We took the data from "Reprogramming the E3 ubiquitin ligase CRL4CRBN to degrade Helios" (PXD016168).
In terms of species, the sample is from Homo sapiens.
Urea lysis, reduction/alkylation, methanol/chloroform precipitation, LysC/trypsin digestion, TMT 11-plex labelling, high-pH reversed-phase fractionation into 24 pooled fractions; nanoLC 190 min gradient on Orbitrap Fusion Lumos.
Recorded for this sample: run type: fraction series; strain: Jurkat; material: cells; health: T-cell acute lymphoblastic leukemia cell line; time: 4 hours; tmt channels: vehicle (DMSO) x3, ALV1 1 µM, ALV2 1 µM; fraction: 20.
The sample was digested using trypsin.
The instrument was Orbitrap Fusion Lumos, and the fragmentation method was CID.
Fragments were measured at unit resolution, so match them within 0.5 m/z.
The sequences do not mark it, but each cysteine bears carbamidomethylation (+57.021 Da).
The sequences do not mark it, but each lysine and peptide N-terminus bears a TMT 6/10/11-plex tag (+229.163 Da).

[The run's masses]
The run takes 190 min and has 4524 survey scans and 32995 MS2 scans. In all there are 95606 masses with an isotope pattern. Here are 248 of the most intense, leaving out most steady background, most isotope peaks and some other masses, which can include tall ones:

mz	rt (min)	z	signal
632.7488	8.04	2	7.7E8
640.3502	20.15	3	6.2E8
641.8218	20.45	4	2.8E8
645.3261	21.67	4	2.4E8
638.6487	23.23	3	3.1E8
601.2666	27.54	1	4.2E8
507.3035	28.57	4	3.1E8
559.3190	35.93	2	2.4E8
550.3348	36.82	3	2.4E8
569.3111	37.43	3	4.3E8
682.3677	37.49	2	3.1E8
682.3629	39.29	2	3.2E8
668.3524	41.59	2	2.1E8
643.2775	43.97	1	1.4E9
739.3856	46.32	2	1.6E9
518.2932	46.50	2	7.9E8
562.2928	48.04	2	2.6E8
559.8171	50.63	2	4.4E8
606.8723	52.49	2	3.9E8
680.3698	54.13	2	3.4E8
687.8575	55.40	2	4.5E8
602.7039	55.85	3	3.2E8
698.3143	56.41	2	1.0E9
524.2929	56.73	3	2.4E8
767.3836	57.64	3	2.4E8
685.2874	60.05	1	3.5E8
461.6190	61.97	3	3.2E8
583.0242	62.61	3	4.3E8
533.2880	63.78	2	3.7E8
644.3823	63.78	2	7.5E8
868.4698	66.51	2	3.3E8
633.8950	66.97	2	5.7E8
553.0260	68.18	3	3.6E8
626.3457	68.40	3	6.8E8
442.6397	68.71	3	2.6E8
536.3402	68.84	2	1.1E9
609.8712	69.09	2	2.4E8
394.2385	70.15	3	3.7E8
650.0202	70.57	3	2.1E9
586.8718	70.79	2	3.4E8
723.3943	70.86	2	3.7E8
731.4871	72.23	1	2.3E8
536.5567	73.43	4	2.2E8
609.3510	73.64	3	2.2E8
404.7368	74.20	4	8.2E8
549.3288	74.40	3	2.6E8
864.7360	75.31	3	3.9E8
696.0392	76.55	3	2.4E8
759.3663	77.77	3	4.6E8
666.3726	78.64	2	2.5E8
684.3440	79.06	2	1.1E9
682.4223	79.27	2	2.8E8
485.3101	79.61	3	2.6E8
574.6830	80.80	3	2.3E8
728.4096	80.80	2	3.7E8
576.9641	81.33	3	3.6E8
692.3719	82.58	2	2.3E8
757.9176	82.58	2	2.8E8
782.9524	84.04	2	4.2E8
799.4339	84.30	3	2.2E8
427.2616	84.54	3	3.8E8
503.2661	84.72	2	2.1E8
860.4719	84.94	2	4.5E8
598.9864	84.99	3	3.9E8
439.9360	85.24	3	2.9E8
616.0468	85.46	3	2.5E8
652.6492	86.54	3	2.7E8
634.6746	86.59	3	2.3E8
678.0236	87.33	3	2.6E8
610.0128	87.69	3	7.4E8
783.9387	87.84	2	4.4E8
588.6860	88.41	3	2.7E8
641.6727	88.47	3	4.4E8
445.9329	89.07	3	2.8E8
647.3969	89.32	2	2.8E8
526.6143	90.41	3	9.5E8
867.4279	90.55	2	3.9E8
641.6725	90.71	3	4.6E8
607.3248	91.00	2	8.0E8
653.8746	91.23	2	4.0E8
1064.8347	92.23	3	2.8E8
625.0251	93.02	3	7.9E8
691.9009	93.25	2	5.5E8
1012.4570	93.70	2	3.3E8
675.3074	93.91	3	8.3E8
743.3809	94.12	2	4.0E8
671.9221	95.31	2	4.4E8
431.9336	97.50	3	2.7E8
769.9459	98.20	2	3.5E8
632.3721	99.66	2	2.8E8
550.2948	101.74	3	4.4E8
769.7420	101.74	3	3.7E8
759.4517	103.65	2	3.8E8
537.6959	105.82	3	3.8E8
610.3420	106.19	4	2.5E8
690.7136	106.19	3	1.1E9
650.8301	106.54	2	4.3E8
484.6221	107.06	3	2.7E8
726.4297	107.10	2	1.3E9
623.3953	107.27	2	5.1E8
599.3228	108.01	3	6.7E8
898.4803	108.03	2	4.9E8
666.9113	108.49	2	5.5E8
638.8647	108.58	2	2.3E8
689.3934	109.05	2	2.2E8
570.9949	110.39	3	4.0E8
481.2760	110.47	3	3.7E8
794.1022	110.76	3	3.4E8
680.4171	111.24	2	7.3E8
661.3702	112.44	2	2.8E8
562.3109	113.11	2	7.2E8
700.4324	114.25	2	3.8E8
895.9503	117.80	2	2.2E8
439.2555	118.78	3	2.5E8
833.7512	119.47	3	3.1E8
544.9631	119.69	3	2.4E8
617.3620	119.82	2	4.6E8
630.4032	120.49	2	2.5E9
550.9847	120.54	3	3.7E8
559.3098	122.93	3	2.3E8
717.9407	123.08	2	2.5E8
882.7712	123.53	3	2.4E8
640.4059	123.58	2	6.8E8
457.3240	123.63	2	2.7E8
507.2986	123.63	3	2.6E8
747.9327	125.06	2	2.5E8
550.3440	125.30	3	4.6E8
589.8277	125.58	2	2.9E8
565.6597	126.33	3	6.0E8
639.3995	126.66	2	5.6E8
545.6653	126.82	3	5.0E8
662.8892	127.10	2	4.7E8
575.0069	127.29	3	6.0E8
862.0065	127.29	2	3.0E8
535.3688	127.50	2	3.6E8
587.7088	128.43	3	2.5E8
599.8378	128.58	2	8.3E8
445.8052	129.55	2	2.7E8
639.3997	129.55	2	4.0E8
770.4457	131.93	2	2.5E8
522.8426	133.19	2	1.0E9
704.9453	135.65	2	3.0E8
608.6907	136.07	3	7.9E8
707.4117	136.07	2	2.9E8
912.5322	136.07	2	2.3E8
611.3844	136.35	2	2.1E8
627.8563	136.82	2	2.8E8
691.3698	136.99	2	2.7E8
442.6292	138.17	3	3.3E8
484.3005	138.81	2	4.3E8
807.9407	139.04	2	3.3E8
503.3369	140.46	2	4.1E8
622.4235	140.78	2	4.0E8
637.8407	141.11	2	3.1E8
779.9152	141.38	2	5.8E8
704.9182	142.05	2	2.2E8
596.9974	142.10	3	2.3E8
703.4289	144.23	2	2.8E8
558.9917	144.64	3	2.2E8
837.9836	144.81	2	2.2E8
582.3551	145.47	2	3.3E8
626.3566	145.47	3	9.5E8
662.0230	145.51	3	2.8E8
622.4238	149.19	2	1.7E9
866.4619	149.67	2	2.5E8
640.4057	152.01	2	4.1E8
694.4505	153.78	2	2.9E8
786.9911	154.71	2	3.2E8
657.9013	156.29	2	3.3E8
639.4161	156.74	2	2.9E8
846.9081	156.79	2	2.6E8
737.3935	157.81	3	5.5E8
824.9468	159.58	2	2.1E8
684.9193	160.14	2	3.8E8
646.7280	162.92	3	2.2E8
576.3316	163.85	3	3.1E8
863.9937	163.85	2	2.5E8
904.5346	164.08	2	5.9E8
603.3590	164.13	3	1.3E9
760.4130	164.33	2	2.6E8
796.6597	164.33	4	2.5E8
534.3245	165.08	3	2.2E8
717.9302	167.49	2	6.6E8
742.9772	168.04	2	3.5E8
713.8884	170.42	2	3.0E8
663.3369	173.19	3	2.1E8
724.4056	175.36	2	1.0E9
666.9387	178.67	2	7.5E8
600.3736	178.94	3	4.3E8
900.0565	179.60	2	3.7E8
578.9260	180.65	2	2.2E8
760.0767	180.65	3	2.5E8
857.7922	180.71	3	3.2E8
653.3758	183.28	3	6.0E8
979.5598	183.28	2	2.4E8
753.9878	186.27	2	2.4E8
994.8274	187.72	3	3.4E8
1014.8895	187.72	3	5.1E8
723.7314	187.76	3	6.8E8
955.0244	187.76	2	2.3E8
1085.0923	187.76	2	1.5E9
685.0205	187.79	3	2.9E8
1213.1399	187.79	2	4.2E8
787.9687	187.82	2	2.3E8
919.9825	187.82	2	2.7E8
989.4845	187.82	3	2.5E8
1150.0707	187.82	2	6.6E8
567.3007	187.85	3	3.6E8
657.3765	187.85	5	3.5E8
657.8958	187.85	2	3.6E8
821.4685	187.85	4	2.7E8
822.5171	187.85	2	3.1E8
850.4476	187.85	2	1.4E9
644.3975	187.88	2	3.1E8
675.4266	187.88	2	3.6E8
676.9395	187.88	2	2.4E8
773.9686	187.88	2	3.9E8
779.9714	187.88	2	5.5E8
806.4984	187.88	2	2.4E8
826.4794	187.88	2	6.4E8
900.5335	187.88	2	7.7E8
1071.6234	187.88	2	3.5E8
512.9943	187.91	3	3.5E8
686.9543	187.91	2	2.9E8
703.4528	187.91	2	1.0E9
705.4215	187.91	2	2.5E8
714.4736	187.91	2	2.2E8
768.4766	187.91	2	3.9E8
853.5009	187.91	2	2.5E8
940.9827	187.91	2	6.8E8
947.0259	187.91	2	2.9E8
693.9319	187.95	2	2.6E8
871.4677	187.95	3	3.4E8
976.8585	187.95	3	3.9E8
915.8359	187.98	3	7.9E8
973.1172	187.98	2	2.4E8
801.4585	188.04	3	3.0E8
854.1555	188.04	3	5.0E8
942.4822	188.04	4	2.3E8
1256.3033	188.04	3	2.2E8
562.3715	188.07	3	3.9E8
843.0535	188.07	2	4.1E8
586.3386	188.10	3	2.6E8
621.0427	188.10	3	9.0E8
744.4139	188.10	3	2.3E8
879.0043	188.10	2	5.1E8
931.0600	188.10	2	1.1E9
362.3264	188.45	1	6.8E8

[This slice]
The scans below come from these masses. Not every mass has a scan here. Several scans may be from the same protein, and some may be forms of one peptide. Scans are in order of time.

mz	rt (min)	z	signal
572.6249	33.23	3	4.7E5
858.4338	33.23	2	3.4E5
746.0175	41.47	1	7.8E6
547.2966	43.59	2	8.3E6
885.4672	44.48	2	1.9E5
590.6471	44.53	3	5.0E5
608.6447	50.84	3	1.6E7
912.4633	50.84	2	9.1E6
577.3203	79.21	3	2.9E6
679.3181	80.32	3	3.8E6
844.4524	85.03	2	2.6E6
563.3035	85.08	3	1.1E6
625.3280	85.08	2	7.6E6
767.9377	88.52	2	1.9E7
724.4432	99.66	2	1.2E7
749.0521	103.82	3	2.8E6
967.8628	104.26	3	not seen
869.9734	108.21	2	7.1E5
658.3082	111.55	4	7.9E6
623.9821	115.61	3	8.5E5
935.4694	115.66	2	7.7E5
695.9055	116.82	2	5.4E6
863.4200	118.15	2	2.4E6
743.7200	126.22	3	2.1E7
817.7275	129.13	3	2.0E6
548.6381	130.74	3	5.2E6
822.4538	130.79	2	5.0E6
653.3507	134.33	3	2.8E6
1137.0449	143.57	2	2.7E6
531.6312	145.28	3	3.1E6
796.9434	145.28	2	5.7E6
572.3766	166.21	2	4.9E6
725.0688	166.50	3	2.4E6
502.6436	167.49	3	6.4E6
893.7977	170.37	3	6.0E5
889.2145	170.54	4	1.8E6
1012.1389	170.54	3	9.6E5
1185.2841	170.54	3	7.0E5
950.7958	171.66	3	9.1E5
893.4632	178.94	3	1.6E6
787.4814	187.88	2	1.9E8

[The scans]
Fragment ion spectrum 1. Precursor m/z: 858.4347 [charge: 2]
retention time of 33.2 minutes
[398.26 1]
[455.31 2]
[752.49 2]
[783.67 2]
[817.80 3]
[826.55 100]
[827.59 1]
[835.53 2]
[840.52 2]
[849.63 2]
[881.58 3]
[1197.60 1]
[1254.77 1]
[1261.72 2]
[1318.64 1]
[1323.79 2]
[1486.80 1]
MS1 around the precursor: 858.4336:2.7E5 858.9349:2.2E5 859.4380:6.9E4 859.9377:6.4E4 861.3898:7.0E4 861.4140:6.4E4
Best candidate: PAGPTVEQQGEM(ox)AR 0.90
Fragment matches:
* 835.53 = y7+
* 455.31 = b3+
* 752.49 = b6+
* 881.58 = b7+
* 1323.79 = b11+

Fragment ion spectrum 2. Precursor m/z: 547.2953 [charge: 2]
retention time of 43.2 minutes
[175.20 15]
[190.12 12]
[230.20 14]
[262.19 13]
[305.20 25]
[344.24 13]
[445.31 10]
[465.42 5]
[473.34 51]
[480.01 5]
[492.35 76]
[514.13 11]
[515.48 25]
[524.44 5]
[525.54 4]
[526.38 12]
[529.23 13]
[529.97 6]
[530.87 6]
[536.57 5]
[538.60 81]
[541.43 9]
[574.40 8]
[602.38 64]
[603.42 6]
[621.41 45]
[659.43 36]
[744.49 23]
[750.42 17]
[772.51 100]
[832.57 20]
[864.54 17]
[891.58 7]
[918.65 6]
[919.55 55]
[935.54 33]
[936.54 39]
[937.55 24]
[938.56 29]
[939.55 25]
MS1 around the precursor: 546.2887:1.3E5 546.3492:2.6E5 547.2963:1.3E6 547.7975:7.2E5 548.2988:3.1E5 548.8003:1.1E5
Best candidate: NEEGIFR 0.99
Fragment matches:
* 175.20 = y1+
* 492.35 = y4+
* 621.41 = y5+
* 750.42 = y6+
* 344.24 = b1+
* 473.34 = b2+
* 602.38 = b3+
* 659.43 = b4+
* 772.51 = b5+
* 919.55 = b6+
* 305.20 = y2-NH3+
* 445.31 = a2+
* 574.40 = a3+
* 744.49 = a5+
* 891.58 = a6+
* 538.60 = precursor-H2O++

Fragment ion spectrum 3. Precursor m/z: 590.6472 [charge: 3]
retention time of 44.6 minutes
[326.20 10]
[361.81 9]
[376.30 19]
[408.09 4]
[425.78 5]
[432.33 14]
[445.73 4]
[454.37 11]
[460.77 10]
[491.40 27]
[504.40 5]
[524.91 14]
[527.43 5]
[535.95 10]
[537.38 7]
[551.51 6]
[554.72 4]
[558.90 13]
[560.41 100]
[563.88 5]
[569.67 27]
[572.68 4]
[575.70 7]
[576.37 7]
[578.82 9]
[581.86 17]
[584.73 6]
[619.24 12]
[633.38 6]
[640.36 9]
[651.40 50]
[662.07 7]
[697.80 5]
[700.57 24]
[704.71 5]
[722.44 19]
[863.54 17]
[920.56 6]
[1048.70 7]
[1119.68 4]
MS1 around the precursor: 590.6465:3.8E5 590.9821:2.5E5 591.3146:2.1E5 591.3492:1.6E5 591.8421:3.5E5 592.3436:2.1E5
Best candidate: VQATAYGQACDK 0.99
Fragment matches:
* 376.30 = y1+
* 491.40 = y2+
* 651.40 = y3+
* 326.20 = y3++
* 722.44 = y4+
* 361.81 = y4++
* 425.78 = y5++
* 454.37 = y6++
* 535.95 = y7++
* 700.57 = b5+
* 863.54 = b6+
* 432.33 = b6++
* 920.56 = b7+
* 460.77 = b7++
* 1048.70 = b8+
* 524.91 = b8++
* 1119.68 = b9+
* 560.41 = b9++
* 640.36 = b10++
* 697.80 = b11++
* 633.38 = y3-H2O+
* 551.51 = b9-H2O++
* 584.73 = precursor-H2O+++

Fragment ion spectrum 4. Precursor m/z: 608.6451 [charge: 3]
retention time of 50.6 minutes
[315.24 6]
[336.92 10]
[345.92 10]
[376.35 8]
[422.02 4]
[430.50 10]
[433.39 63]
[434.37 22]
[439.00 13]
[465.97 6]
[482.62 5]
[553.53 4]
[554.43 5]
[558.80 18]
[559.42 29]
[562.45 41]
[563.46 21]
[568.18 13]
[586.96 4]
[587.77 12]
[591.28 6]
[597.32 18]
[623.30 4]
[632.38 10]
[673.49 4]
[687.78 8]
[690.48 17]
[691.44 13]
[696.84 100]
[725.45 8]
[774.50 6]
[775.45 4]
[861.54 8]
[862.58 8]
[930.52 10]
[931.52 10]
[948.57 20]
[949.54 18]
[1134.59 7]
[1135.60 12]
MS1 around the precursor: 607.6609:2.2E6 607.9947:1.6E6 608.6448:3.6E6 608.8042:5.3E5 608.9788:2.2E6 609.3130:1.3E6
Best candidate: VDSDQSSWQEGK 0.99
Fragment matches:
* 376.35 = y1+
* 433.39 = y2+
* 562.45 = y3+
* 690.48 = y4+
* 345.92 = y4++
* 439.00 = y5++
* 482.62 = y6++
* 774.50 = b5+
* 861.54 = b6+
* 948.57 = b7+
* 1134.59 = b8+
* 568.18 = b8++
* 673.49 = y4-NH3+
* 930.52 = b7-H2O+
* 465.97 = b7-H2O++
* 558.80 = b8-H2O++
* 434.37 = y2+ isotope
* 775.45 = b5+ isotope

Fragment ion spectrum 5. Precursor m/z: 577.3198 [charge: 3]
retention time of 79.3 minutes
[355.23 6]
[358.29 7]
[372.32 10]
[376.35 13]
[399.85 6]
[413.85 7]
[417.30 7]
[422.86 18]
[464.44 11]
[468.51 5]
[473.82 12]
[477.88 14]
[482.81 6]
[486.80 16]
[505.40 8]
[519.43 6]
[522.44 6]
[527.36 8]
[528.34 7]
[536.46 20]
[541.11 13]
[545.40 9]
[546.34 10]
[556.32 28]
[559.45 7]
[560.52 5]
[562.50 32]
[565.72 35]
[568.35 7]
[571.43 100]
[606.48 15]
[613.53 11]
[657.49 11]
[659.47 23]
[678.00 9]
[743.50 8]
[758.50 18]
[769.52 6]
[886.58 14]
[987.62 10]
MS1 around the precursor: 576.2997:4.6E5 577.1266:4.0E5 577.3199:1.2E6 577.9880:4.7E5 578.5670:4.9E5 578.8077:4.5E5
Best candidate: AAFSHTQVIELER 0.99
Fragment matches:
* 417.30 = y3+
* 546.34 = y4+
* 659.47 = y5+
* 758.50 = y6+
* 886.58 = y7+
* 987.62 = y8+
* 562.50 = y9++
* 372.32 = b2+
* 519.43 = b3+
* 743.50 = b5+
* 422.86 = b6++
* 486.80 = b7++
* 536.46 = b8++
* 657.49 = b10++
* 413.85 = b6-H2O++
* 477.88 = b7-H2O++
* 527.36 = b8-H2O++
* 769.52 = b12-H2O++
* 606.48 = b4+ or y10++
* 571.43 = precursor-H2O+++

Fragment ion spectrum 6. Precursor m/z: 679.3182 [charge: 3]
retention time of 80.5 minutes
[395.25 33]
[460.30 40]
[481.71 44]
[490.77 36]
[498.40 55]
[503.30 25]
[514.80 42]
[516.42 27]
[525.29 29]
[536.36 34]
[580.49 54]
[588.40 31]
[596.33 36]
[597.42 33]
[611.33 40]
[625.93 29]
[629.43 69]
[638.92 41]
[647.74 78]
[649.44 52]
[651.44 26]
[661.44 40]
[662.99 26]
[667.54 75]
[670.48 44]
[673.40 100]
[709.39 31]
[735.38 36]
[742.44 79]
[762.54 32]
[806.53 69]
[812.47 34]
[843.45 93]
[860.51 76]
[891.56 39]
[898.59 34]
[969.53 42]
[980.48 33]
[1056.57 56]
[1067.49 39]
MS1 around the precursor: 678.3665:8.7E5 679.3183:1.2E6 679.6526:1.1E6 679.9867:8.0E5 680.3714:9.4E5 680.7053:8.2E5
Best candidate: DYINAYSHTMSEYGR 0.99
Fragment matches:
* 395.25 = y3+
* 611.33 = y5+
* 742.44 = y6+
* 843.45 = y7+
* 980.48 = y8+
* 490.77 = y8++
* 1067.49 = y9+
* 651.44 = y11++
* 735.38 = b4+
* 806.53 = b5+
* 969.53 = b6+
* 1056.57 = b7+
* 647.74 = b9++
* 525.29 = y9-H2O++
* 673.40 = precursor-H2O+++

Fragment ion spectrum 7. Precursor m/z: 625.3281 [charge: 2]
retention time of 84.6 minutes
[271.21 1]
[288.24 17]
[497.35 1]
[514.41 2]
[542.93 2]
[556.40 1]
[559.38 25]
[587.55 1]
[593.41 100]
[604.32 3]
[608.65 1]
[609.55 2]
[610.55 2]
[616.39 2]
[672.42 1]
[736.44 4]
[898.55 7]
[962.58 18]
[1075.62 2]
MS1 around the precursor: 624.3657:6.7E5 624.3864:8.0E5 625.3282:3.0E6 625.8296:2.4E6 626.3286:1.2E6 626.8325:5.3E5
Best candidate: MM(ox)DIPEIR 0.55; or M(ox)MDIPEIR 0.35
Same sequence; the site is what is uncertain.
Fragment matches (first sequence):
* 288.24 = y2+
* 514.41 = y4+
* 736.44 = b4+
* 962.58 = b6+
* 1075.62 = b7+
* 271.21 = y2-NH3+
* 497.35 = y4-NH3+
* 609.55 = y5-H2O+
* 616.39 = precursor-H2O++

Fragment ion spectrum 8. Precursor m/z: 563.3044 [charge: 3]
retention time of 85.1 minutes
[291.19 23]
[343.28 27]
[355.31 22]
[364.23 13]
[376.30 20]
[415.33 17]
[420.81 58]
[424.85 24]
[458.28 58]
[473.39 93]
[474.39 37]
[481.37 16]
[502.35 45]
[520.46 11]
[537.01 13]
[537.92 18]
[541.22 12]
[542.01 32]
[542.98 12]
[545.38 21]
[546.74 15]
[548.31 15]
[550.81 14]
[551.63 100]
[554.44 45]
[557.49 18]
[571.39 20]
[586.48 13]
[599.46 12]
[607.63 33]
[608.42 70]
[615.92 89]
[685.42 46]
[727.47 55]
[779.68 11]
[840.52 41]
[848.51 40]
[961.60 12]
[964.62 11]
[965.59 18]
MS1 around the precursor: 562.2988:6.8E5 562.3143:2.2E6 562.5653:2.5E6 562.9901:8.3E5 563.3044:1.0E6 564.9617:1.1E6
Best candidate: ANPSQIYNIDPAR 0.99
Fragment matches:
* 343.28 = y3+
* 458.28 = y4+
* 571.39 = y5+
* 685.42 = y6+
* 848.51 = y7+
* 424.85 = y7++
* 961.60 = y8+
* 481.37 = y8++
* 545.38 = y9++
* 415.33 = b2+
* 599.46 = b4+
* 727.47 = b5+
* 840.52 = b6+
* 420.81 = b6++
* 502.35 = b7++
* 615.92 = b9++
* 557.49 = precursor-H2O+++

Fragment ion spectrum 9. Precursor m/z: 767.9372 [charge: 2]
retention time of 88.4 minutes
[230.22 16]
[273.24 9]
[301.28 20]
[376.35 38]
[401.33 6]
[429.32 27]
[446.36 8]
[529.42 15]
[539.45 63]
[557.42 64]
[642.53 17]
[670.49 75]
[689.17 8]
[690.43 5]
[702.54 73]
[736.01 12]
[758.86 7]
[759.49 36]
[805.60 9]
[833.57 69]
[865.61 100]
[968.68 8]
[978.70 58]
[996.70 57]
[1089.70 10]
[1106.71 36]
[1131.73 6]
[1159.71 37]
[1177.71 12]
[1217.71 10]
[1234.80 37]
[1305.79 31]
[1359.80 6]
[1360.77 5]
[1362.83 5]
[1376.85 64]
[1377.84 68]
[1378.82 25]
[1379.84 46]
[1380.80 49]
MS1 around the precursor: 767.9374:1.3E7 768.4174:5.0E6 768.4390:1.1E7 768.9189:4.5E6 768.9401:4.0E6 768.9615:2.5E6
Best candidate: AQQLYYYK 0.99
Fragment matches:
* 376.35 = y1+
* 539.45 = y2+
* 702.54 = y3+
* 865.61 = y4+
* 978.70 = y5+
* 1106.71 = y6+
* 1234.80 = y7+
* 301.28 = b1+
* 429.32 = b2+
* 557.42 = b3+
* 670.49 = b4+
* 833.57 = b5+
* 996.70 = b6+
* 1159.71 = b7+
* 1089.70 = y6-NH3+
* 1217.71 = y7-NH3+
* 273.24 = a1+
* 401.33 = a2+
* 529.42 = a3+
* 642.53 = a4+
* 805.60 = a5+
* 968.68 = a6+
* 1131.73 = a7+
* 758.86 = precursor-H2O++

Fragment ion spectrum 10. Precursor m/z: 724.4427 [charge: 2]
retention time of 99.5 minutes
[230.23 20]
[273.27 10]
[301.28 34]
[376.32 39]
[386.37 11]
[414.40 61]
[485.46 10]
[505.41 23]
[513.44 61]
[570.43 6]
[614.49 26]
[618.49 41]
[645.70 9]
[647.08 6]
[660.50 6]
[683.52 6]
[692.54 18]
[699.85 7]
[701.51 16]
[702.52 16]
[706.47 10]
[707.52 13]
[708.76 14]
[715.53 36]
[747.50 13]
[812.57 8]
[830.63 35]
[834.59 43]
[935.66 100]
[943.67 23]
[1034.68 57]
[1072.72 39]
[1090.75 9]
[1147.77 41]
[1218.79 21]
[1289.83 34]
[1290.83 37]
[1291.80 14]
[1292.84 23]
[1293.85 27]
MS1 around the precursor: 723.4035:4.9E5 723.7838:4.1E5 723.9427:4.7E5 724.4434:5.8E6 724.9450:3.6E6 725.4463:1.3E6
Best candidate: ALVTSELEK 0.99
Fragment matches:
* 376.32 = y1+
* 505.41 = y2+
* 618.49 = y3+
* 747.50 = y4+
* 834.59 = y5+
* 935.66 = y6+
* 1034.68 = y7+
* 1147.77 = y8+
* 301.28 = b1+
* 414.40 = b2+
* 513.44 = b3+
* 614.49 = b4+
* 701.51 = b5+
* 830.63 = b6+
* 943.67 = b7+
* 1072.72 = b8+
* 683.52 = b5-H2O+
* 812.57 = b6-H2O+
* 273.27 = a1+
* 386.37 = a2+
* 485.46 = a3+
* 715.53 = precursor-H2O++

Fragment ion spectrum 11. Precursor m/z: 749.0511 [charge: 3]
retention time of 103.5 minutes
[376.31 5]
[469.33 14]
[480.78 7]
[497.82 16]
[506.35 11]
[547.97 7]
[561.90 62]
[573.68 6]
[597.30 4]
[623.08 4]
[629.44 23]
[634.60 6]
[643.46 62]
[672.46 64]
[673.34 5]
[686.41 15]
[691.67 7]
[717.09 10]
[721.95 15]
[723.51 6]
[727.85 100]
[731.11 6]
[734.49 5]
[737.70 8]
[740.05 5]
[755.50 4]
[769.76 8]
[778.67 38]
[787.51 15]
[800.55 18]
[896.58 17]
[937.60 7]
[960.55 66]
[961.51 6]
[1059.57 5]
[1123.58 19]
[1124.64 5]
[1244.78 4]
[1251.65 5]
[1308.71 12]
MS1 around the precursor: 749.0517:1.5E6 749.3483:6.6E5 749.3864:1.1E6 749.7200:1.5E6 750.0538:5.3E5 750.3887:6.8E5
Best candidate: TLLDQHGQYPIWM(ox)NQR 0.90
Fragment matches:
* 960.55 = y7+
* 480.78 = y7++
* 1123.58 = y8+
* 1251.65 = y9+
* 1308.71 = y10+
* 723.51 = y11++
* 787.51 = y12++
* 672.46 = b4+
* 800.55 = b5+
* 937.60 = b6+
* 469.33 = b6++
* 497.82 = b7++
* 561.90 = b8++
* 643.46 = b9++
* 673.34 = b4+ isotope
* 961.51 = y7+ isotope
* 1124.64 = y8+ isotope

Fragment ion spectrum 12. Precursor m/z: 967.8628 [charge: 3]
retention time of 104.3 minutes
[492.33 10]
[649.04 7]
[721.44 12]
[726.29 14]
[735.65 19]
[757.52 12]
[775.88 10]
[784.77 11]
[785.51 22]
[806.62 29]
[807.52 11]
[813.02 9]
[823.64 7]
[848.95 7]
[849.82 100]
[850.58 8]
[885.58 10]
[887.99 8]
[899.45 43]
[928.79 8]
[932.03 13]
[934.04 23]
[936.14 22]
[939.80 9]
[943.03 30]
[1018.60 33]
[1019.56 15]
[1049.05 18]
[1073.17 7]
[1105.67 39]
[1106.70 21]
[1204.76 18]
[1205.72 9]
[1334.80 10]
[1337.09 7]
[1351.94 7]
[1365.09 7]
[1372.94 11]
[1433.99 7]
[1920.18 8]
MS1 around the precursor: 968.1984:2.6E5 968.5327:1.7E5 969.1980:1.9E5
Best candidate: AVKPEPTNSSVEVSPDIYQQVR 0.90
Fragment matches:
* 806.62 = y6+
* 1018.60 = y8+
* 1105.67 = y9+
* 1204.76 = y10+
* 1073.17 = y19++
* 757.52 = b3+
* 492.33 = b5++
* 735.65 = b10++
* 849.82 = b12++
* 899.45 = b13++
* 1049.05 = b16++
* 807.52 = y6+ isotope
* 1019.56 = y8+ isotope
* 1106.70 = y9+ isotope
* 1205.72 = y10+ isotope

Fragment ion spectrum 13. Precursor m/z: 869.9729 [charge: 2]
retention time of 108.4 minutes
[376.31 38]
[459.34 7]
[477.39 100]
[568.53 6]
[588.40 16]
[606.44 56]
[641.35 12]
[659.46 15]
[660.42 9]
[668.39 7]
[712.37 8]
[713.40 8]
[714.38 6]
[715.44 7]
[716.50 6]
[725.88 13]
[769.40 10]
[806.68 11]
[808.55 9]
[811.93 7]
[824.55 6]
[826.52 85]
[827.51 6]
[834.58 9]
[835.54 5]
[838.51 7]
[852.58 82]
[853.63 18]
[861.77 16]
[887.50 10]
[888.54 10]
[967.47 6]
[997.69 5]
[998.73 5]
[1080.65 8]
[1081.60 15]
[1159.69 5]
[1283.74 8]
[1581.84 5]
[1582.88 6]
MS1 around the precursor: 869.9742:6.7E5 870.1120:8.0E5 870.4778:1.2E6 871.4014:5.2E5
Best candidate: NLSDIDQSFNK 0.99
Fragment matches:
* 376.31 = y1+
* 852.58 = y5+
* 967.47 = y6+
* 1080.65 = y7+
* 659.46 = b4+
* 887.50 = b6+
* 834.58 = y5-H2O+
* 641.35 = b4-H2O+
* 997.69 = b7-H2O+
* 861.77 = precursor-NH3++
* 853.63 = y5+ isotope

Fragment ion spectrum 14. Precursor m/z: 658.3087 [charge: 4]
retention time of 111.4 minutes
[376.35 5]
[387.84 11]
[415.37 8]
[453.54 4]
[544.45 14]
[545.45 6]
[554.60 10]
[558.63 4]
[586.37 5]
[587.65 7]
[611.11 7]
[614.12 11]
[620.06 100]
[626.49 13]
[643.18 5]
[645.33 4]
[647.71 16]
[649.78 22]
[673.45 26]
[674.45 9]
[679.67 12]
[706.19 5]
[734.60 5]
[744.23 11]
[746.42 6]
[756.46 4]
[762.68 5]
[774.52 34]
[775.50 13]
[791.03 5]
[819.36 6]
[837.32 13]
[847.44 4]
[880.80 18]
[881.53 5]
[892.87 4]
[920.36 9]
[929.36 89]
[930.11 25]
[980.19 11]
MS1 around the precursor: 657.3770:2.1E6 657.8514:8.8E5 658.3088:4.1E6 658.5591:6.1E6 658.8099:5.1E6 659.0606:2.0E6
Best candidate: GQEETPSWEHILFTCCHNR 0.99
Fragment matches:
* 586.37 = y4+
* 746.42 = y5+
* 847.44 = y6+
* 554.60 = y8++
* 611.11 = y9++
* 679.67 = y10++
* 744.23 = y11++
* 837.32 = y12++
* 880.80 = y13++
* 929.36 = y14++
* 620.06 = y14+++
* 415.37 = b2+
* 544.45 = b3+
* 673.45 = b4+
* 774.52 = b5+
* 387.84 = b5++
* 762.68 = b11++
* 756.46 = b5-H2O+
* 545.45 = b3+ isotope
* 674.45 = b4+ isotope
* 775.50 = b5+ isotope

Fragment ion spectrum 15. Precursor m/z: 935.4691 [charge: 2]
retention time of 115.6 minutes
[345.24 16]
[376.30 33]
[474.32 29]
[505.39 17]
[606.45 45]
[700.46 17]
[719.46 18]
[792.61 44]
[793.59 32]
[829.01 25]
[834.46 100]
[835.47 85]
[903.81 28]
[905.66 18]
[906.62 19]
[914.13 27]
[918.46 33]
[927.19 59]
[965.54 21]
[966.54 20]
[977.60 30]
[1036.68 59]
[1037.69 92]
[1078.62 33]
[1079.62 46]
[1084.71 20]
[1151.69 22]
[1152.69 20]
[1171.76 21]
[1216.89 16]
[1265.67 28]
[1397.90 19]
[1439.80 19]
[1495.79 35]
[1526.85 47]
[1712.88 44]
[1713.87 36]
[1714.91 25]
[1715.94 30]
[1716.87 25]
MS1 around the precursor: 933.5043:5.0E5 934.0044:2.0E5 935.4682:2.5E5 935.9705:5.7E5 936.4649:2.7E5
Best candidate: DSGTEDMLWTEK 0.99
Fragment matches:
* 376.30 = y1+
* 505.39 = y2+
* 606.45 = y3+
* 792.61 = y4+
* 905.66 = y5+
* 1036.68 = y6+
* 1151.69 = y7+
* 345.24 = b1+
* 719.46 = b5+
* 834.46 = b6+
* 965.54 = b7+
* 1078.62 = b8+
* 1152.69 = y7+ isotope

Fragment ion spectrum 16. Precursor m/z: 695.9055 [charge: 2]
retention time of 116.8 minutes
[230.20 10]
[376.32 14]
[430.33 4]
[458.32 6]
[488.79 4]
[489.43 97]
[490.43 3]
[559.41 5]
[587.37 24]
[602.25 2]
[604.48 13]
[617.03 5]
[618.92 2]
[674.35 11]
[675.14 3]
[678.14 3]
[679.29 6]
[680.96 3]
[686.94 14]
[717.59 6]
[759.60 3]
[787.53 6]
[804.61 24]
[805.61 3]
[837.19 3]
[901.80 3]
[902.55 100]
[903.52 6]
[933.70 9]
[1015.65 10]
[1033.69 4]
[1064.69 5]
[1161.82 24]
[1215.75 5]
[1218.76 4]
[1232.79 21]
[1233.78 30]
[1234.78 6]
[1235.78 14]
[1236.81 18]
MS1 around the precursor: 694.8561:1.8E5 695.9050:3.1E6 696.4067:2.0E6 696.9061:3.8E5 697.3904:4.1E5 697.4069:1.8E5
Best candidate: PMESLDLK 0.99
Fragment matches:
* 376.32 = y1+
* 489.43 = y2+
* 604.48 = y3+
* 717.59 = y4+
* 804.61 = y5+
* 933.70 = y6+
* 1064.69 = y7+
* 458.32 = b2+
* 587.37 = b3+
* 674.35 = b4+
* 902.55 = b6+
* 1015.65 = b7+
* 430.33 = a2+
* 559.41 = a3+
* 759.60 = a5+
* 686.94 = precursor-H2O++
* 490.43 = y2+ isotope
* 805.61 = y5+ isotope
* 903.52 = b6+ isotope

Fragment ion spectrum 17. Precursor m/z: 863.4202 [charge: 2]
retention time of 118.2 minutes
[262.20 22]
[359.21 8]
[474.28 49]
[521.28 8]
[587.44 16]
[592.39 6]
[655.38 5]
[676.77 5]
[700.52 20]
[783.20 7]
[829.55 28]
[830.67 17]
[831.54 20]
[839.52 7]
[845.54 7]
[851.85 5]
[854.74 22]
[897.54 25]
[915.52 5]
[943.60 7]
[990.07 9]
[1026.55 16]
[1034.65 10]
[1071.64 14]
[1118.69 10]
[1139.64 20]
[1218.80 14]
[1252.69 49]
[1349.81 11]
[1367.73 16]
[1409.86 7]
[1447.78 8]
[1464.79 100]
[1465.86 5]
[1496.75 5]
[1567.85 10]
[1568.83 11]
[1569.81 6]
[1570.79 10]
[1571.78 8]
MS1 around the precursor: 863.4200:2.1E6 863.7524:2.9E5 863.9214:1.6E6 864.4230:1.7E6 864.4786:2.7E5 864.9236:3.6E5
Best candidate: EDILENQFMDSR 0.99
Fragment matches:
* 262.20 = y2+
* 655.38 = y5+
* 897.54 = y7+
* 1026.55 = y8+
* 1139.64 = y9+
* 1252.69 = y10+
* 1367.73 = y11+
* 359.21 = b1+
* 474.28 = b2+
* 587.44 = b3+
* 700.52 = b4+
* 829.55 = b5+
* 943.60 = b6+
* 1071.64 = b7+
* 1218.80 = b8+
* 1349.81 = b9+
* 1464.79 = b10+
* 1447.78 = b10-NH3+
* 915.52 = a6+
* 854.74 = precursor-H2O++
* 830.67 = b5+ isotope
* 1465.86 = b10+ isotope

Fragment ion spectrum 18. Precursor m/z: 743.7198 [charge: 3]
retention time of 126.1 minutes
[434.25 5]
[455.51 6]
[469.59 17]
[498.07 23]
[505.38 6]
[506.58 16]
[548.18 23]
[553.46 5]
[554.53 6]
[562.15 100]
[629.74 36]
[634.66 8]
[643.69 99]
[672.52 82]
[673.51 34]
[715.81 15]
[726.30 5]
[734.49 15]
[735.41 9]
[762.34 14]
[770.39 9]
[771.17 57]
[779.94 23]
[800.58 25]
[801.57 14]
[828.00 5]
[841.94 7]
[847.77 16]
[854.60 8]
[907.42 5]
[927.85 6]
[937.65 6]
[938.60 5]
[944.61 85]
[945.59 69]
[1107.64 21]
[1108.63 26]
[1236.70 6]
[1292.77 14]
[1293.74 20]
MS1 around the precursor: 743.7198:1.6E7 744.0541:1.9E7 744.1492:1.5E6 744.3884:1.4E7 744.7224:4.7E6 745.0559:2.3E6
Against scan 11, this peptide measures about 15.99 Da lighter. Recurring here: scan 11's b4+, b5+, b6+, b6++, b7++, b8++ and b9++. Moved by the same mass, divided by the ion's charge: scan 11's y7+ to 944.61, y8+ to 1107.64, y10+ to 1292.77, y11++ to 715.81.
Best candidate: TLLDQHGQYPIWMNQR 0.99
Fragment matches:
* 734.49 = y5+
* 944.61 = y7+
* 1107.64 = y8+
* 554.53 = y8++
* 1292.77 = y10+
* 715.81 = y11++
* 672.52 = b4+
* 800.58 = b5+
* 937.65 = b6+
* 469.59 = b6++
* 498.07 = b7++
* 562.15 = b8++
* 643.69 = b9++
* 907.42 = b13++
* 828.00 = y13-H2O++
* 634.66 = b9-H2O++
* 673.51 = b4+ isotope
* 801.57 = b5+ isotope

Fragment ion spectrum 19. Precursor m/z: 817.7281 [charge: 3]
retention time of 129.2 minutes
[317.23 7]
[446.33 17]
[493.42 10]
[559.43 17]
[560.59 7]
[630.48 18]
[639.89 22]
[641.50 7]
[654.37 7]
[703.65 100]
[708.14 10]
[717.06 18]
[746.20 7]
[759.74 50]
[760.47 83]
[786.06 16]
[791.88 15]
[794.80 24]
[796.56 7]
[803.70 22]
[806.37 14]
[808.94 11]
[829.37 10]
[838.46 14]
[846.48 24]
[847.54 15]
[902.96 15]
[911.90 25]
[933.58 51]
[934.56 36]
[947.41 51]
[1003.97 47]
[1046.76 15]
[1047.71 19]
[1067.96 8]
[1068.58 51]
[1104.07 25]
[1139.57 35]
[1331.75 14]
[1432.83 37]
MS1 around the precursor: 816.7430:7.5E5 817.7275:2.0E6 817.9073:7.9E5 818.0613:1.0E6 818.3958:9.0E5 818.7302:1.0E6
Best candidate: GHMVSDEYEQLSSEALEAAR 0.99
Fragment matches:
* 317.23 = y3+
* 446.33 = y4+
* 559.43 = y5+
* 630.48 = y6+
* 846.48 = y8+
* 933.58 = y9+
* 1046.76 = y10+
* 654.37 = b4+
* 493.42 = b7++
* 703.65 = b10++
* 803.70 = b12++
* 911.90 = b14++
* 947.41 = b15++
* 1003.97 = b16++
* 1067.96 = b17++
* 759.74 = b11++ or y7+
* 794.80 = b12-H2O++ or b12-NH3++
* 560.59 = y5+ isotope
* 847.54 = y8+ isotope
* 934.56 = y9+ isotope

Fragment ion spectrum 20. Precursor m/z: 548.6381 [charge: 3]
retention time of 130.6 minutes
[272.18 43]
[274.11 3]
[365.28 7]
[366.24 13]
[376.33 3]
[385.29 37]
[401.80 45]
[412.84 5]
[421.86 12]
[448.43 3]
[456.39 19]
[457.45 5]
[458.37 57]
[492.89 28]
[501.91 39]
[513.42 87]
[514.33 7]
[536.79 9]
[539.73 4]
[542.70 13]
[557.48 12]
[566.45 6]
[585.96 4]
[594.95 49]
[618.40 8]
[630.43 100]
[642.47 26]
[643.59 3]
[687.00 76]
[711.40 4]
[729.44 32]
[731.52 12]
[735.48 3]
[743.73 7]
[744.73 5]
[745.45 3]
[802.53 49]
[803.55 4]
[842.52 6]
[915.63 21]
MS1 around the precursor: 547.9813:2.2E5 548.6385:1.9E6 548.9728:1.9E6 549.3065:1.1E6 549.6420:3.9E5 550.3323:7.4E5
Best candidate: MQELALSEGALPR 0.99
Fragment matches:
* 272.18 = y2+
* 385.29 = y3+
* 456.39 = y4+
* 513.42 = y5+
* 729.44 = y7+
* 365.28 = y7++
* 842.52 = y8+
* 421.86 = y8++
* 618.40 = b3+
* 731.52 = b4+
* 366.24 = b4++
* 802.53 = b5+
* 915.63 = b6+
* 458.37 = b6++
* 501.91 = b7++
* 566.45 = b8++
* 594.95 = b9++
* 630.43 = b10++
* 687.00 = b11++
* 735.48 = b12++
* 412.84 = y8-H2O++
* 448.43 = y9-H2O++
* 492.89 = b7-H2O++
* 557.48 = b8-H2O++
* 585.96 = b9-H2O++
* 642.47 = y6+ or y12++
* 542.70 = precursor-H2O+++
* 514.33 = y5+ isotope
* 803.55 = b5+ isotope

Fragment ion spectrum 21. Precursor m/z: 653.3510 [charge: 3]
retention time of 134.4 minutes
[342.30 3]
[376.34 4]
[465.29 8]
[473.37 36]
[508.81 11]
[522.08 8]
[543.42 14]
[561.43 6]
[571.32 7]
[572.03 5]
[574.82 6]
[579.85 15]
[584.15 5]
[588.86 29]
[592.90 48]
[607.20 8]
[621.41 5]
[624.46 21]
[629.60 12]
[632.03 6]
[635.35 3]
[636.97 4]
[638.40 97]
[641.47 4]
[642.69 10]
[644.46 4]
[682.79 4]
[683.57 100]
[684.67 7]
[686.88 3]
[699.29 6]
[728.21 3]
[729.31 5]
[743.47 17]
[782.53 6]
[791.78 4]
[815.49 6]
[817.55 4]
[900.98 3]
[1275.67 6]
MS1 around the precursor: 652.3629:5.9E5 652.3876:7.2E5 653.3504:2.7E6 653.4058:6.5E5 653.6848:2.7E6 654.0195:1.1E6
Best candidate: DWFHNSCVPLPK 0.99
Fragment matches:
* 376.34 = y1+
* 473.37 = y2+
* 683.57 = y4+
* 342.30 = y4++
* 782.53 = y5+
* 815.49 = b4+
* 465.29 = b5++
* 508.81 = b6++
* 588.86 = b7++
* 1275.67 = b8+
* 638.40 = b8++
* 686.88 = b9++
* 743.47 = b10++
* 632.03 = y9-H2O++
* 579.85 = b7-H2O++
* 629.60 = b8-H2O++
* 684.67 = y4+ isotope

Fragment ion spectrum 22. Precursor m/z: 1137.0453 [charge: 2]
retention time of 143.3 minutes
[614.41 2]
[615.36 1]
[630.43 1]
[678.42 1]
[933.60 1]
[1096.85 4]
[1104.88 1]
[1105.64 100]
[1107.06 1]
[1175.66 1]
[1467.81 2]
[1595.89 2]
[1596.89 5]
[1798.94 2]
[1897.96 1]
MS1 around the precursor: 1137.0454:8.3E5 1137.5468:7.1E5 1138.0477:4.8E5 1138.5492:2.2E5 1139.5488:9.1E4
Best candidate: M(ox)VSDEYEQLSSEALEAAR 0.60
Fragment matches:
* 630.43 = y6+
* 1595.89 = y14+
* 678.42 = b4+

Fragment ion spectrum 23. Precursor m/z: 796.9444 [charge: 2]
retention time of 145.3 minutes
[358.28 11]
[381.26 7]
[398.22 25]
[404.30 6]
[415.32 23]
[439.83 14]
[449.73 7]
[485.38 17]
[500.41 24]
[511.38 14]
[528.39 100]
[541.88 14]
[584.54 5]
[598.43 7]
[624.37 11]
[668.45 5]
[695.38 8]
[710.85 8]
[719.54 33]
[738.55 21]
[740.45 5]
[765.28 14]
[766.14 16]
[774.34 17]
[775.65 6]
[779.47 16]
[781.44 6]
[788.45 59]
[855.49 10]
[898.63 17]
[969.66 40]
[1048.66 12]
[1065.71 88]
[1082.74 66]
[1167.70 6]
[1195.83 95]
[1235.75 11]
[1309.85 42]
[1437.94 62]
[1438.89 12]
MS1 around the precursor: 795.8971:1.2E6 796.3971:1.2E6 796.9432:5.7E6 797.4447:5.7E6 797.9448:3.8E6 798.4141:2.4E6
Best candidate: QGIPLCALINQH 0.99
Fragment matches:
* 398.22 = y3+
* 624.37 = y5+
* 695.38 = y6+
* 855.49 = y7+
* 1065.71 = y9+
* 1235.75 = y11+
* 358.28 = b1+
* 415.32 = b2+
* 528.39 = b3+
* 738.55 = b5+
* 898.63 = b6+
* 969.66 = b7+
* 1082.74 = b8+
* 1195.83 = b9+
* 1309.85 = b10+
* 1437.94 = b11+
* 381.26 = y3-NH3+
* 1048.66 = y9-NH3+
* 500.41 = a3+
* 511.38 = y4+ or b3-NH3+
* 1438.89 = b11+ isotope

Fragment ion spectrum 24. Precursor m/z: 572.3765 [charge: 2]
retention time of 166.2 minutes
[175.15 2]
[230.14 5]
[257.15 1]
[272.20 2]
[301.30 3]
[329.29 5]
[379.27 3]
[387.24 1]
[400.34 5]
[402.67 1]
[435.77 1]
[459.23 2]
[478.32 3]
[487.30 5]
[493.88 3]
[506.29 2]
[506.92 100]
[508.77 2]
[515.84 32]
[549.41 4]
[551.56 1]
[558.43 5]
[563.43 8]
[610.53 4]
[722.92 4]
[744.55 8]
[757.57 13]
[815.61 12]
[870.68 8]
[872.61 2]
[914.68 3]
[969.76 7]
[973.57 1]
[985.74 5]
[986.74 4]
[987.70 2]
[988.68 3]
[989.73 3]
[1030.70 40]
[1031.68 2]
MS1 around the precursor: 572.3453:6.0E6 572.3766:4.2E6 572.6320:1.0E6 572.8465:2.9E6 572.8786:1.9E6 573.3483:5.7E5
Best candidate: VAPLFLVR 0.99
Fragment matches:
* 744.55 = y6+
* 815.61 = y7+
* 329.29 = b1+
* 400.34 = b2+
* 610.53 = b4+
* 757.57 = b5+
* 870.68 = b6+
* 969.76 = b7+
* 301.30 = a1+
* 563.43 = precursor-H2O++

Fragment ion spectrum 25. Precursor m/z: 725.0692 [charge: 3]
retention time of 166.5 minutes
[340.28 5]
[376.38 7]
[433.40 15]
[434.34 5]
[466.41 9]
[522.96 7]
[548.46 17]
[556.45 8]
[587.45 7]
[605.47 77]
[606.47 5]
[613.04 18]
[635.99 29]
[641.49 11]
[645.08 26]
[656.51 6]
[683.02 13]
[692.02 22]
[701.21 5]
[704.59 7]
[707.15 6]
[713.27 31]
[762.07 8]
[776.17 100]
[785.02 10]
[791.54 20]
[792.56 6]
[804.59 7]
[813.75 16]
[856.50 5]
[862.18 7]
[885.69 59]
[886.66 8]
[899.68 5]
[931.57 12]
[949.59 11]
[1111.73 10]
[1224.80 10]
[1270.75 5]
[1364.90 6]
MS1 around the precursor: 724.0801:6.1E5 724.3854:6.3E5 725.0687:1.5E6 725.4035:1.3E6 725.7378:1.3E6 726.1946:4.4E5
Best candidate: ILAETQPELGTWGDGK 0.99
Fragment matches:
* 376.38 = y1+
* 433.40 = y2+
* 548.46 = y3+
* 605.47 = y4+
* 791.54 = y5+
* 949.59 = y7+
* 645.08 = y10++
* 656.51 = b4+
* 885.69 = b6+
* 1111.73 = b8+
* 556.45 = b8++
* 1224.80 = b9+
* 613.04 = b9++
* 641.49 = b10++
* 692.02 = b11++
* 785.02 = b12++
* 813.75 = b13++
* 899.68 = b15++
* 931.57 = y7-H2O+
* 522.96 = y8-H2O++
* 1270.75 = y10-H2O+
* 635.99 = y10-H2O++
* 1364.90 = b11-H2O+
* 683.02 = b11-H2O++
* 776.17 = b12-H2O++
* 804.59 = b13-H2O++
* 862.18 = b14-H2O++
* 434.34 = y2+ isotope
* 606.47 = y4+ isotope
* 792.56 = y5+ isotope
* 886.66 = b6+ isotope

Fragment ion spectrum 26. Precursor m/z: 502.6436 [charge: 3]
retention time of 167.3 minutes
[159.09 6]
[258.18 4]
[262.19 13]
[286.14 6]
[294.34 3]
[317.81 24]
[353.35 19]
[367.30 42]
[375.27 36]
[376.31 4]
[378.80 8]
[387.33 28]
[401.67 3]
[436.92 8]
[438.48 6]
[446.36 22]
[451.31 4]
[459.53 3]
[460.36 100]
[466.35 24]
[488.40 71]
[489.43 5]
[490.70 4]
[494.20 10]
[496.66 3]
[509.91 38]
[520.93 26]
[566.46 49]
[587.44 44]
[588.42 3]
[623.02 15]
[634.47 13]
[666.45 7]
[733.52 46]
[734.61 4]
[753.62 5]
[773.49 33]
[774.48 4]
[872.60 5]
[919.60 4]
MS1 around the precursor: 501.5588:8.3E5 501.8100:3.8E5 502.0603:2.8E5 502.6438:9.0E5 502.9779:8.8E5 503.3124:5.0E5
Best candidate: HVPAVWVLLSR 0.99
Fragment matches:
* 262.19 = y2+
* 375.27 = y3+
* 488.40 = y4+
* 587.44 = y5+
* 294.34 = y5++
* 773.49 = y6+
* 387.33 = y6++
* 872.60 = y7+
* 436.92 = y7++
* 520.93 = y9++
* 466.35 = b2+
* 634.47 = b4+
* 317.81 = b4++
* 733.52 = b5+
* 919.60 = b6+
* 460.36 = b6++
* 509.91 = b7++
* 566.46 = b8++
* 623.02 = b9++
* 666.45 = b10++
* 451.31 = b6-H2O++
* 438.48 = a2+
* 367.30 = b1+ or b5++
* 159.09 = imm W
* 376.31 = y3+ isotope
* 489.43 = y4+ isotope
* 588.42 = y5+ isotope
* 734.61 = b5+ isotope
* 774.48 = y6+ isotope

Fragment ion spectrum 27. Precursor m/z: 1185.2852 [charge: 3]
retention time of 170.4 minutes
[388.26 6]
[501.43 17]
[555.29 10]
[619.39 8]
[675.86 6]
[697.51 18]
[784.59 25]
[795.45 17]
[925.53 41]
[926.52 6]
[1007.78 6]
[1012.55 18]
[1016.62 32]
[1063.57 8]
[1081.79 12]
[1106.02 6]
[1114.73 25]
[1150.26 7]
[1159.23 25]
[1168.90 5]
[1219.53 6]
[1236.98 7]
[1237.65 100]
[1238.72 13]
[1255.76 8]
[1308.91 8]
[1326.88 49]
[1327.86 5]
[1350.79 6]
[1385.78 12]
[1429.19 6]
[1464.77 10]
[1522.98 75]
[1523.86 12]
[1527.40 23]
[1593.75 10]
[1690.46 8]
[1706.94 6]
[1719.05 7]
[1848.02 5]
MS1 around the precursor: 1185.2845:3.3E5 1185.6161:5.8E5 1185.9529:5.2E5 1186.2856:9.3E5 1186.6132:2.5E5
Best candidate: SALPVSPSISSAPVPVEIENLPQSPGTDQHDR 0.99
Fragment matches:
* 555.29 = y4+
* 925.53 = y8+
* 1012.55 = y9+
* 1237.65 = y11+
* 619.39 = y11++
* 1350.79 = y12+
* 675.86 = y12++
* 1464.77 = y13+
* 1593.75 = y14+
* 1706.94 = y15+
* 1016.62 = y18++
* 1114.73 = y20++
* 1385.78 = y26++
* 1429.19 = y27++
* 1527.40 = y29++
* 388.26 = b2+
* 501.43 = b3+
* 697.51 = b5+
* 784.59 = b6+
* 1081.79 = b9+
* 1168.90 = b10+
* 1255.76 = b11+
* 1326.88 = b12+
* 1522.98 = b14+
* 1719.05 = b16+
* 1848.02 = b17+
* 1159.23 = b21++
* 1690.46 = b31++
* 1219.53 = y11-H2O+
* 1007.78 = y18-H2O++
* 1308.91 = b12-H2O+
* 926.52 = y8+ isotope
* 1238.72 = y11+ isotope
* 1327.86 = b12+ isotope
* 1523.86 = b14+ isotope

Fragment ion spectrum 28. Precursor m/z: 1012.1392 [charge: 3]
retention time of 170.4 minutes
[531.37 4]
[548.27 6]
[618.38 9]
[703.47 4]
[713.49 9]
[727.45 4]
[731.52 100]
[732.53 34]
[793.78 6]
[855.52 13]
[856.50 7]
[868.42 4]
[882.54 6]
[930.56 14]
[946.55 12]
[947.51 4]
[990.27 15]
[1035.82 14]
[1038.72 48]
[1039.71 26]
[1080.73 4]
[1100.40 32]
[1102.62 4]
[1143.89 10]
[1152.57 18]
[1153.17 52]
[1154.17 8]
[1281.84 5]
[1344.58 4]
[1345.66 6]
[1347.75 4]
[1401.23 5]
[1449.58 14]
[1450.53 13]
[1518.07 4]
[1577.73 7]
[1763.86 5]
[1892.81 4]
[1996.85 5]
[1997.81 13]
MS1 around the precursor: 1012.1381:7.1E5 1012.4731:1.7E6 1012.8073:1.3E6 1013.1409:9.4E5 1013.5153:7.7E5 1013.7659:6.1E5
Best candidate: VSDSIPPLPPPQQPQAEEDEDDWES 0.90
Fragment matches:
* 1449.58 = y12+
* 1577.73 = y13+
* 1996.85 = y17+
* 1152.57 = y20++
* 531.37 = b3+
* 618.38 = b4+
* 731.52 = b5+
* 1038.72 = b8+
* 793.78 = b13++
* 1344.58 = y24-H2O++
* 713.49 = b5-H2O+
* 703.47 = a5+
* 732.53 = b5+ isotope
* 1039.71 = b8+ isotope
* 1450.53 = y12+ isotope

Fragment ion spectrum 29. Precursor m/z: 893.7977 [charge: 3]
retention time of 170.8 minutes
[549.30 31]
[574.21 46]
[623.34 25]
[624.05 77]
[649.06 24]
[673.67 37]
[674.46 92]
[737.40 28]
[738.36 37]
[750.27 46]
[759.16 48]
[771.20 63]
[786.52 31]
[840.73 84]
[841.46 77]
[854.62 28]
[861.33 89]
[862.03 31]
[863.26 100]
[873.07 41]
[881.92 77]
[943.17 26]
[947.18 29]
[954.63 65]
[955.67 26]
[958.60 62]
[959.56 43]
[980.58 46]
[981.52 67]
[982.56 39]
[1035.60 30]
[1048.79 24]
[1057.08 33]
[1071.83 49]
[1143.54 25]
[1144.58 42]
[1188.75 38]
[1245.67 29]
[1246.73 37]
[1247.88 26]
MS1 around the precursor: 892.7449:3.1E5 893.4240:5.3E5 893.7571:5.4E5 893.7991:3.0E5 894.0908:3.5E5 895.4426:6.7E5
Best candidate: AGSVELPAPSPM(ox)PQLPPDTLEMR at M+1 0.90
Fragment matches:
* 958.60 = y8+
* 1071.83 = y9+
* 649.06 = y11++
* 771.20 = y13++
* 863.26 = y15++
* 947.18 = y17++
* 673.67 = b5+
* 786.52 = b6+
* 954.63 = b8+
* 861.33 = b15++ or y7+
* 955.67 = b8+ isotope
* 959.56 = y8+ isotope

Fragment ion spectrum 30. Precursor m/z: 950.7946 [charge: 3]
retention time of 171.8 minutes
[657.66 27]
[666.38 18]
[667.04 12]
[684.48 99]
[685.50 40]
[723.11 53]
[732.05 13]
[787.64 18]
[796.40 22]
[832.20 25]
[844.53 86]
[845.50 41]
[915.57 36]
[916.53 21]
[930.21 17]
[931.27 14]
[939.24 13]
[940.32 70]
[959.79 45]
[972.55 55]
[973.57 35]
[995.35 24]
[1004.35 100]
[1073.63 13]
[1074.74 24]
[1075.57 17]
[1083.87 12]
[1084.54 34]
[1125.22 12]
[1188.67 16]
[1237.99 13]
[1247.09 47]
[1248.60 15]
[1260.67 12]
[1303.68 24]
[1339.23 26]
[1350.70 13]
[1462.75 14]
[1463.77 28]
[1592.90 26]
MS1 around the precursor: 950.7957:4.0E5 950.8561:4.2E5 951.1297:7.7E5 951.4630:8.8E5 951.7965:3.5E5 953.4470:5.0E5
Best candidate: LLEDSNMDTTLEADTGACPEVLAR 0.90
Fragment matches:
* 684.48 = y6+
* 844.53 = y7+
* 915.57 = y8+
* 972.55 = y9+
* 1073.63 = y10+
* 1188.67 = y11+
* 1248.60 = b9+
* 1462.75 = b11+
* 732.05 = b11++
* 796.40 = b12++
* 832.20 = b13++
* 940.32 = b15++
* 1004.35 = b17++
* 1083.87 = b18++
* 959.79 = b16-H2O++
* 787.64 = b12-H2O++ or b5+
* 685.50 = y6+ isotope
* 845.50 = y7+ isotope
* 916.53 = y8+ isotope
* 973.57 = y9+ isotope

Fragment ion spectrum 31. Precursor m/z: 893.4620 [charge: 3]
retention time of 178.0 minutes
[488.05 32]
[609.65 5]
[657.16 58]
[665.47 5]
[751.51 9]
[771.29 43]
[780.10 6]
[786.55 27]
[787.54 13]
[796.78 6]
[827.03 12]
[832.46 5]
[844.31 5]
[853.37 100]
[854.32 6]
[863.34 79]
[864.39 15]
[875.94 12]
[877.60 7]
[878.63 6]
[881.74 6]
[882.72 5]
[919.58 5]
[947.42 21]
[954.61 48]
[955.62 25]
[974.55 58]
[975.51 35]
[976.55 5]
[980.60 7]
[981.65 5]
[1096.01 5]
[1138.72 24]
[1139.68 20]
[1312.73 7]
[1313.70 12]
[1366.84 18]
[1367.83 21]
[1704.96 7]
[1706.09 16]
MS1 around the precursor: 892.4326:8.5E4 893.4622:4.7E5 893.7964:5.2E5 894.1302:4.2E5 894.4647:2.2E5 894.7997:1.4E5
Best candidate: AGSVELPAPSPMPQLPPDTLEM(ox)R 0.90
Fragment matches:
* 665.47 = y5+
* 877.60 = y7+
* 974.55 = y8+
* 488.05 = y8++
* 1312.73 = y11+
* 657.16 = y11++
* 771.29 = y13++
* 863.34 = y15++
* 947.42 = y17++
* 786.55 = b6+
* 954.61 = b8+
* 1138.72 = b10+
* 1366.84 = b12+
* 796.78 = b14++
* 1704.96 = b15+
* 853.37 = b15++
* 609.65 = b11-H2O++
* 787.54 = b6+ isotope
* 955.62 = b8+ isotope
* 975.51 = y8+ isotope
* 1139.68 = b10+ isotope

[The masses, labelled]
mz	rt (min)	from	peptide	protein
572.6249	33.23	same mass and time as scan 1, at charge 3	PAGPTVEQQGEM(ox)AR	ALDH18A1
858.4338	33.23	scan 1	PAGPTVEQQGEM(ox)AR	ALDH18A1
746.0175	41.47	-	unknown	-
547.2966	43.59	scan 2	NEEGIFR	ARHGAP25
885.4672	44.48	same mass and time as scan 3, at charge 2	VQATAYGQACDK	THOC5
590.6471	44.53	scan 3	VQATAYGQACDK	THOC5
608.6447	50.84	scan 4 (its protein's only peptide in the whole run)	VDSDQSSWQEGK	DNTT (rests on one peptide)
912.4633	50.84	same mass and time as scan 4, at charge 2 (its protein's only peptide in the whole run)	VDSDQSSWQEGK	DNTT (rests on one peptide)
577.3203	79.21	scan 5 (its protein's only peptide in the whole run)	AAFSHTQVIELER	NKX3-1 (rests on one peptide)
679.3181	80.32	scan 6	DYINAYSHTMSEYGR	STX18
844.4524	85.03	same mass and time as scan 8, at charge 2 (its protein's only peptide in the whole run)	ANPSQIYNIDPAR	SARS2 (rests on one peptide)
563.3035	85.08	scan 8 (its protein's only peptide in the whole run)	ANPSQIYNIDPAR	SARS2 (rests on one peptide)
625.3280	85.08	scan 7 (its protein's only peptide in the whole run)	MM(ox)DIPEIR (site uncertain)	CMSS1 (rests on one peptide)
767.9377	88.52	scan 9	AQQLYYYK	ARHGAP25
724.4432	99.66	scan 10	ALVTSELEK	FAM136A
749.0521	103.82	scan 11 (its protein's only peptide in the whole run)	TLLDQHGQYPIWM(ox)NQR	LLPH (rests on one peptide)
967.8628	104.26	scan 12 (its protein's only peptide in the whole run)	AVKPEPTNSSVEVSPDIYQQVR	SATB2 (rests on one peptide)
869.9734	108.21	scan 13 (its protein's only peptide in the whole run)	NLSDIDQSFNK	ATM (rests on one peptide)
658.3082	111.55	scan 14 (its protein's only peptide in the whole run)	GQEETPSWEHILFTCCHNR	NT5C (rests on one peptide)
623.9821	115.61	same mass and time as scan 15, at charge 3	DSGTEDMLWTEK	ATAD5
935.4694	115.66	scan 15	DSGTEDMLWTEK	ATAD5
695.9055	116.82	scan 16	PMESLDLK	FAM118A
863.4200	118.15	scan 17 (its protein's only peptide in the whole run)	EDILENQFMDSR	GSTM2 (rests on one peptide)
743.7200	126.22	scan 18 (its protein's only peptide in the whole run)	TLLDQHGQYPIWMNQR	LLPH (rests on one peptide)
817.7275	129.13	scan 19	GHMVSDEYEQLSSEALEAAR	RPL10 (or a close relative)
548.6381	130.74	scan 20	MQELALSEGALPR	DNAJC13
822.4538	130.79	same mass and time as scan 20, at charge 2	MQELALSEGALPR	DNAJC13
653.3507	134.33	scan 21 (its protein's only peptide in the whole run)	DWFHNSCVPLPK	KDM5A (rests on one peptide)
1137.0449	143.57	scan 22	M(ox)VSDEYEQLSSEALEAAR (uncertain)	RPL10 (or a close relative), if the peptide is right
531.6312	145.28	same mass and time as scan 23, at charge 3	QGIPLCALINQH	PDCL3
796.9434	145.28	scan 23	QGIPLCALINQH	PDCL3
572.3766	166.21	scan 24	VAPLFLVR	ATAD5
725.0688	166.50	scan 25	ILAETQPELGTWGDGK	STX18
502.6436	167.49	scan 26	HVPAVWVLLSR	RPP25L
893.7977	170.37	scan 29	AGSVELPAPSPM(ox)PQLPPDTLEMR at M+1	RPP25L
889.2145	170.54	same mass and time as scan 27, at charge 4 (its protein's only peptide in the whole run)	SALPVSPSISSAPVPVEIENLPQSPGTDQHDR	EPB41L5 (or a close relative) (rests on one peptide)
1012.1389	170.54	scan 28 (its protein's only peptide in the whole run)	VSDSIPPLPPPQQPQAEEDEDDWES	WASHC1 (or a close relative) (rests on one peptide)
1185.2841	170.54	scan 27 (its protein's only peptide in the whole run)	SALPVSPSISSAPVPVEIENLPQSPGTDQHDR	EPB41L5 (or a close relative) (rests on one peptide)
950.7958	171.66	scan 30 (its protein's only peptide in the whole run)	LLEDSNMDTTLEADTGACPEVLAR	RASAL1 (rests on one peptide)
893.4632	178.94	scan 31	AGSVELPAPSPMPQLPPDTLEM(ox)R	RPP25L
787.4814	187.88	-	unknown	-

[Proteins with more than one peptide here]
- Scans 2 and 9: 2 peptides of Rho GTPase-activating protein 25 (ARHGAP25, P42331). These scans cover residues 72-79 and 193-199 of its 645 residues.
- Scans 6 and 25: 2 peptides of Syntaxin-18 (STX18, Q9P2W9). These scans cover residues 73-87 and 207-222 of its 335 residues.
- Scans 15 and 24: 2 peptides of ATPase family AAA domain-containing protein 5 (ATAD5, Q96QE3). These scans cover residues 794-801 and 1046-1057 of its 1844 residues.
- Scans 26, 29 and 31: 2 peptides of Ribonuclease P protein subunit p25-like protein (RPP25L, Q8N5L8). These scans cover residues 7-29 and 113-123 of its 163 residues.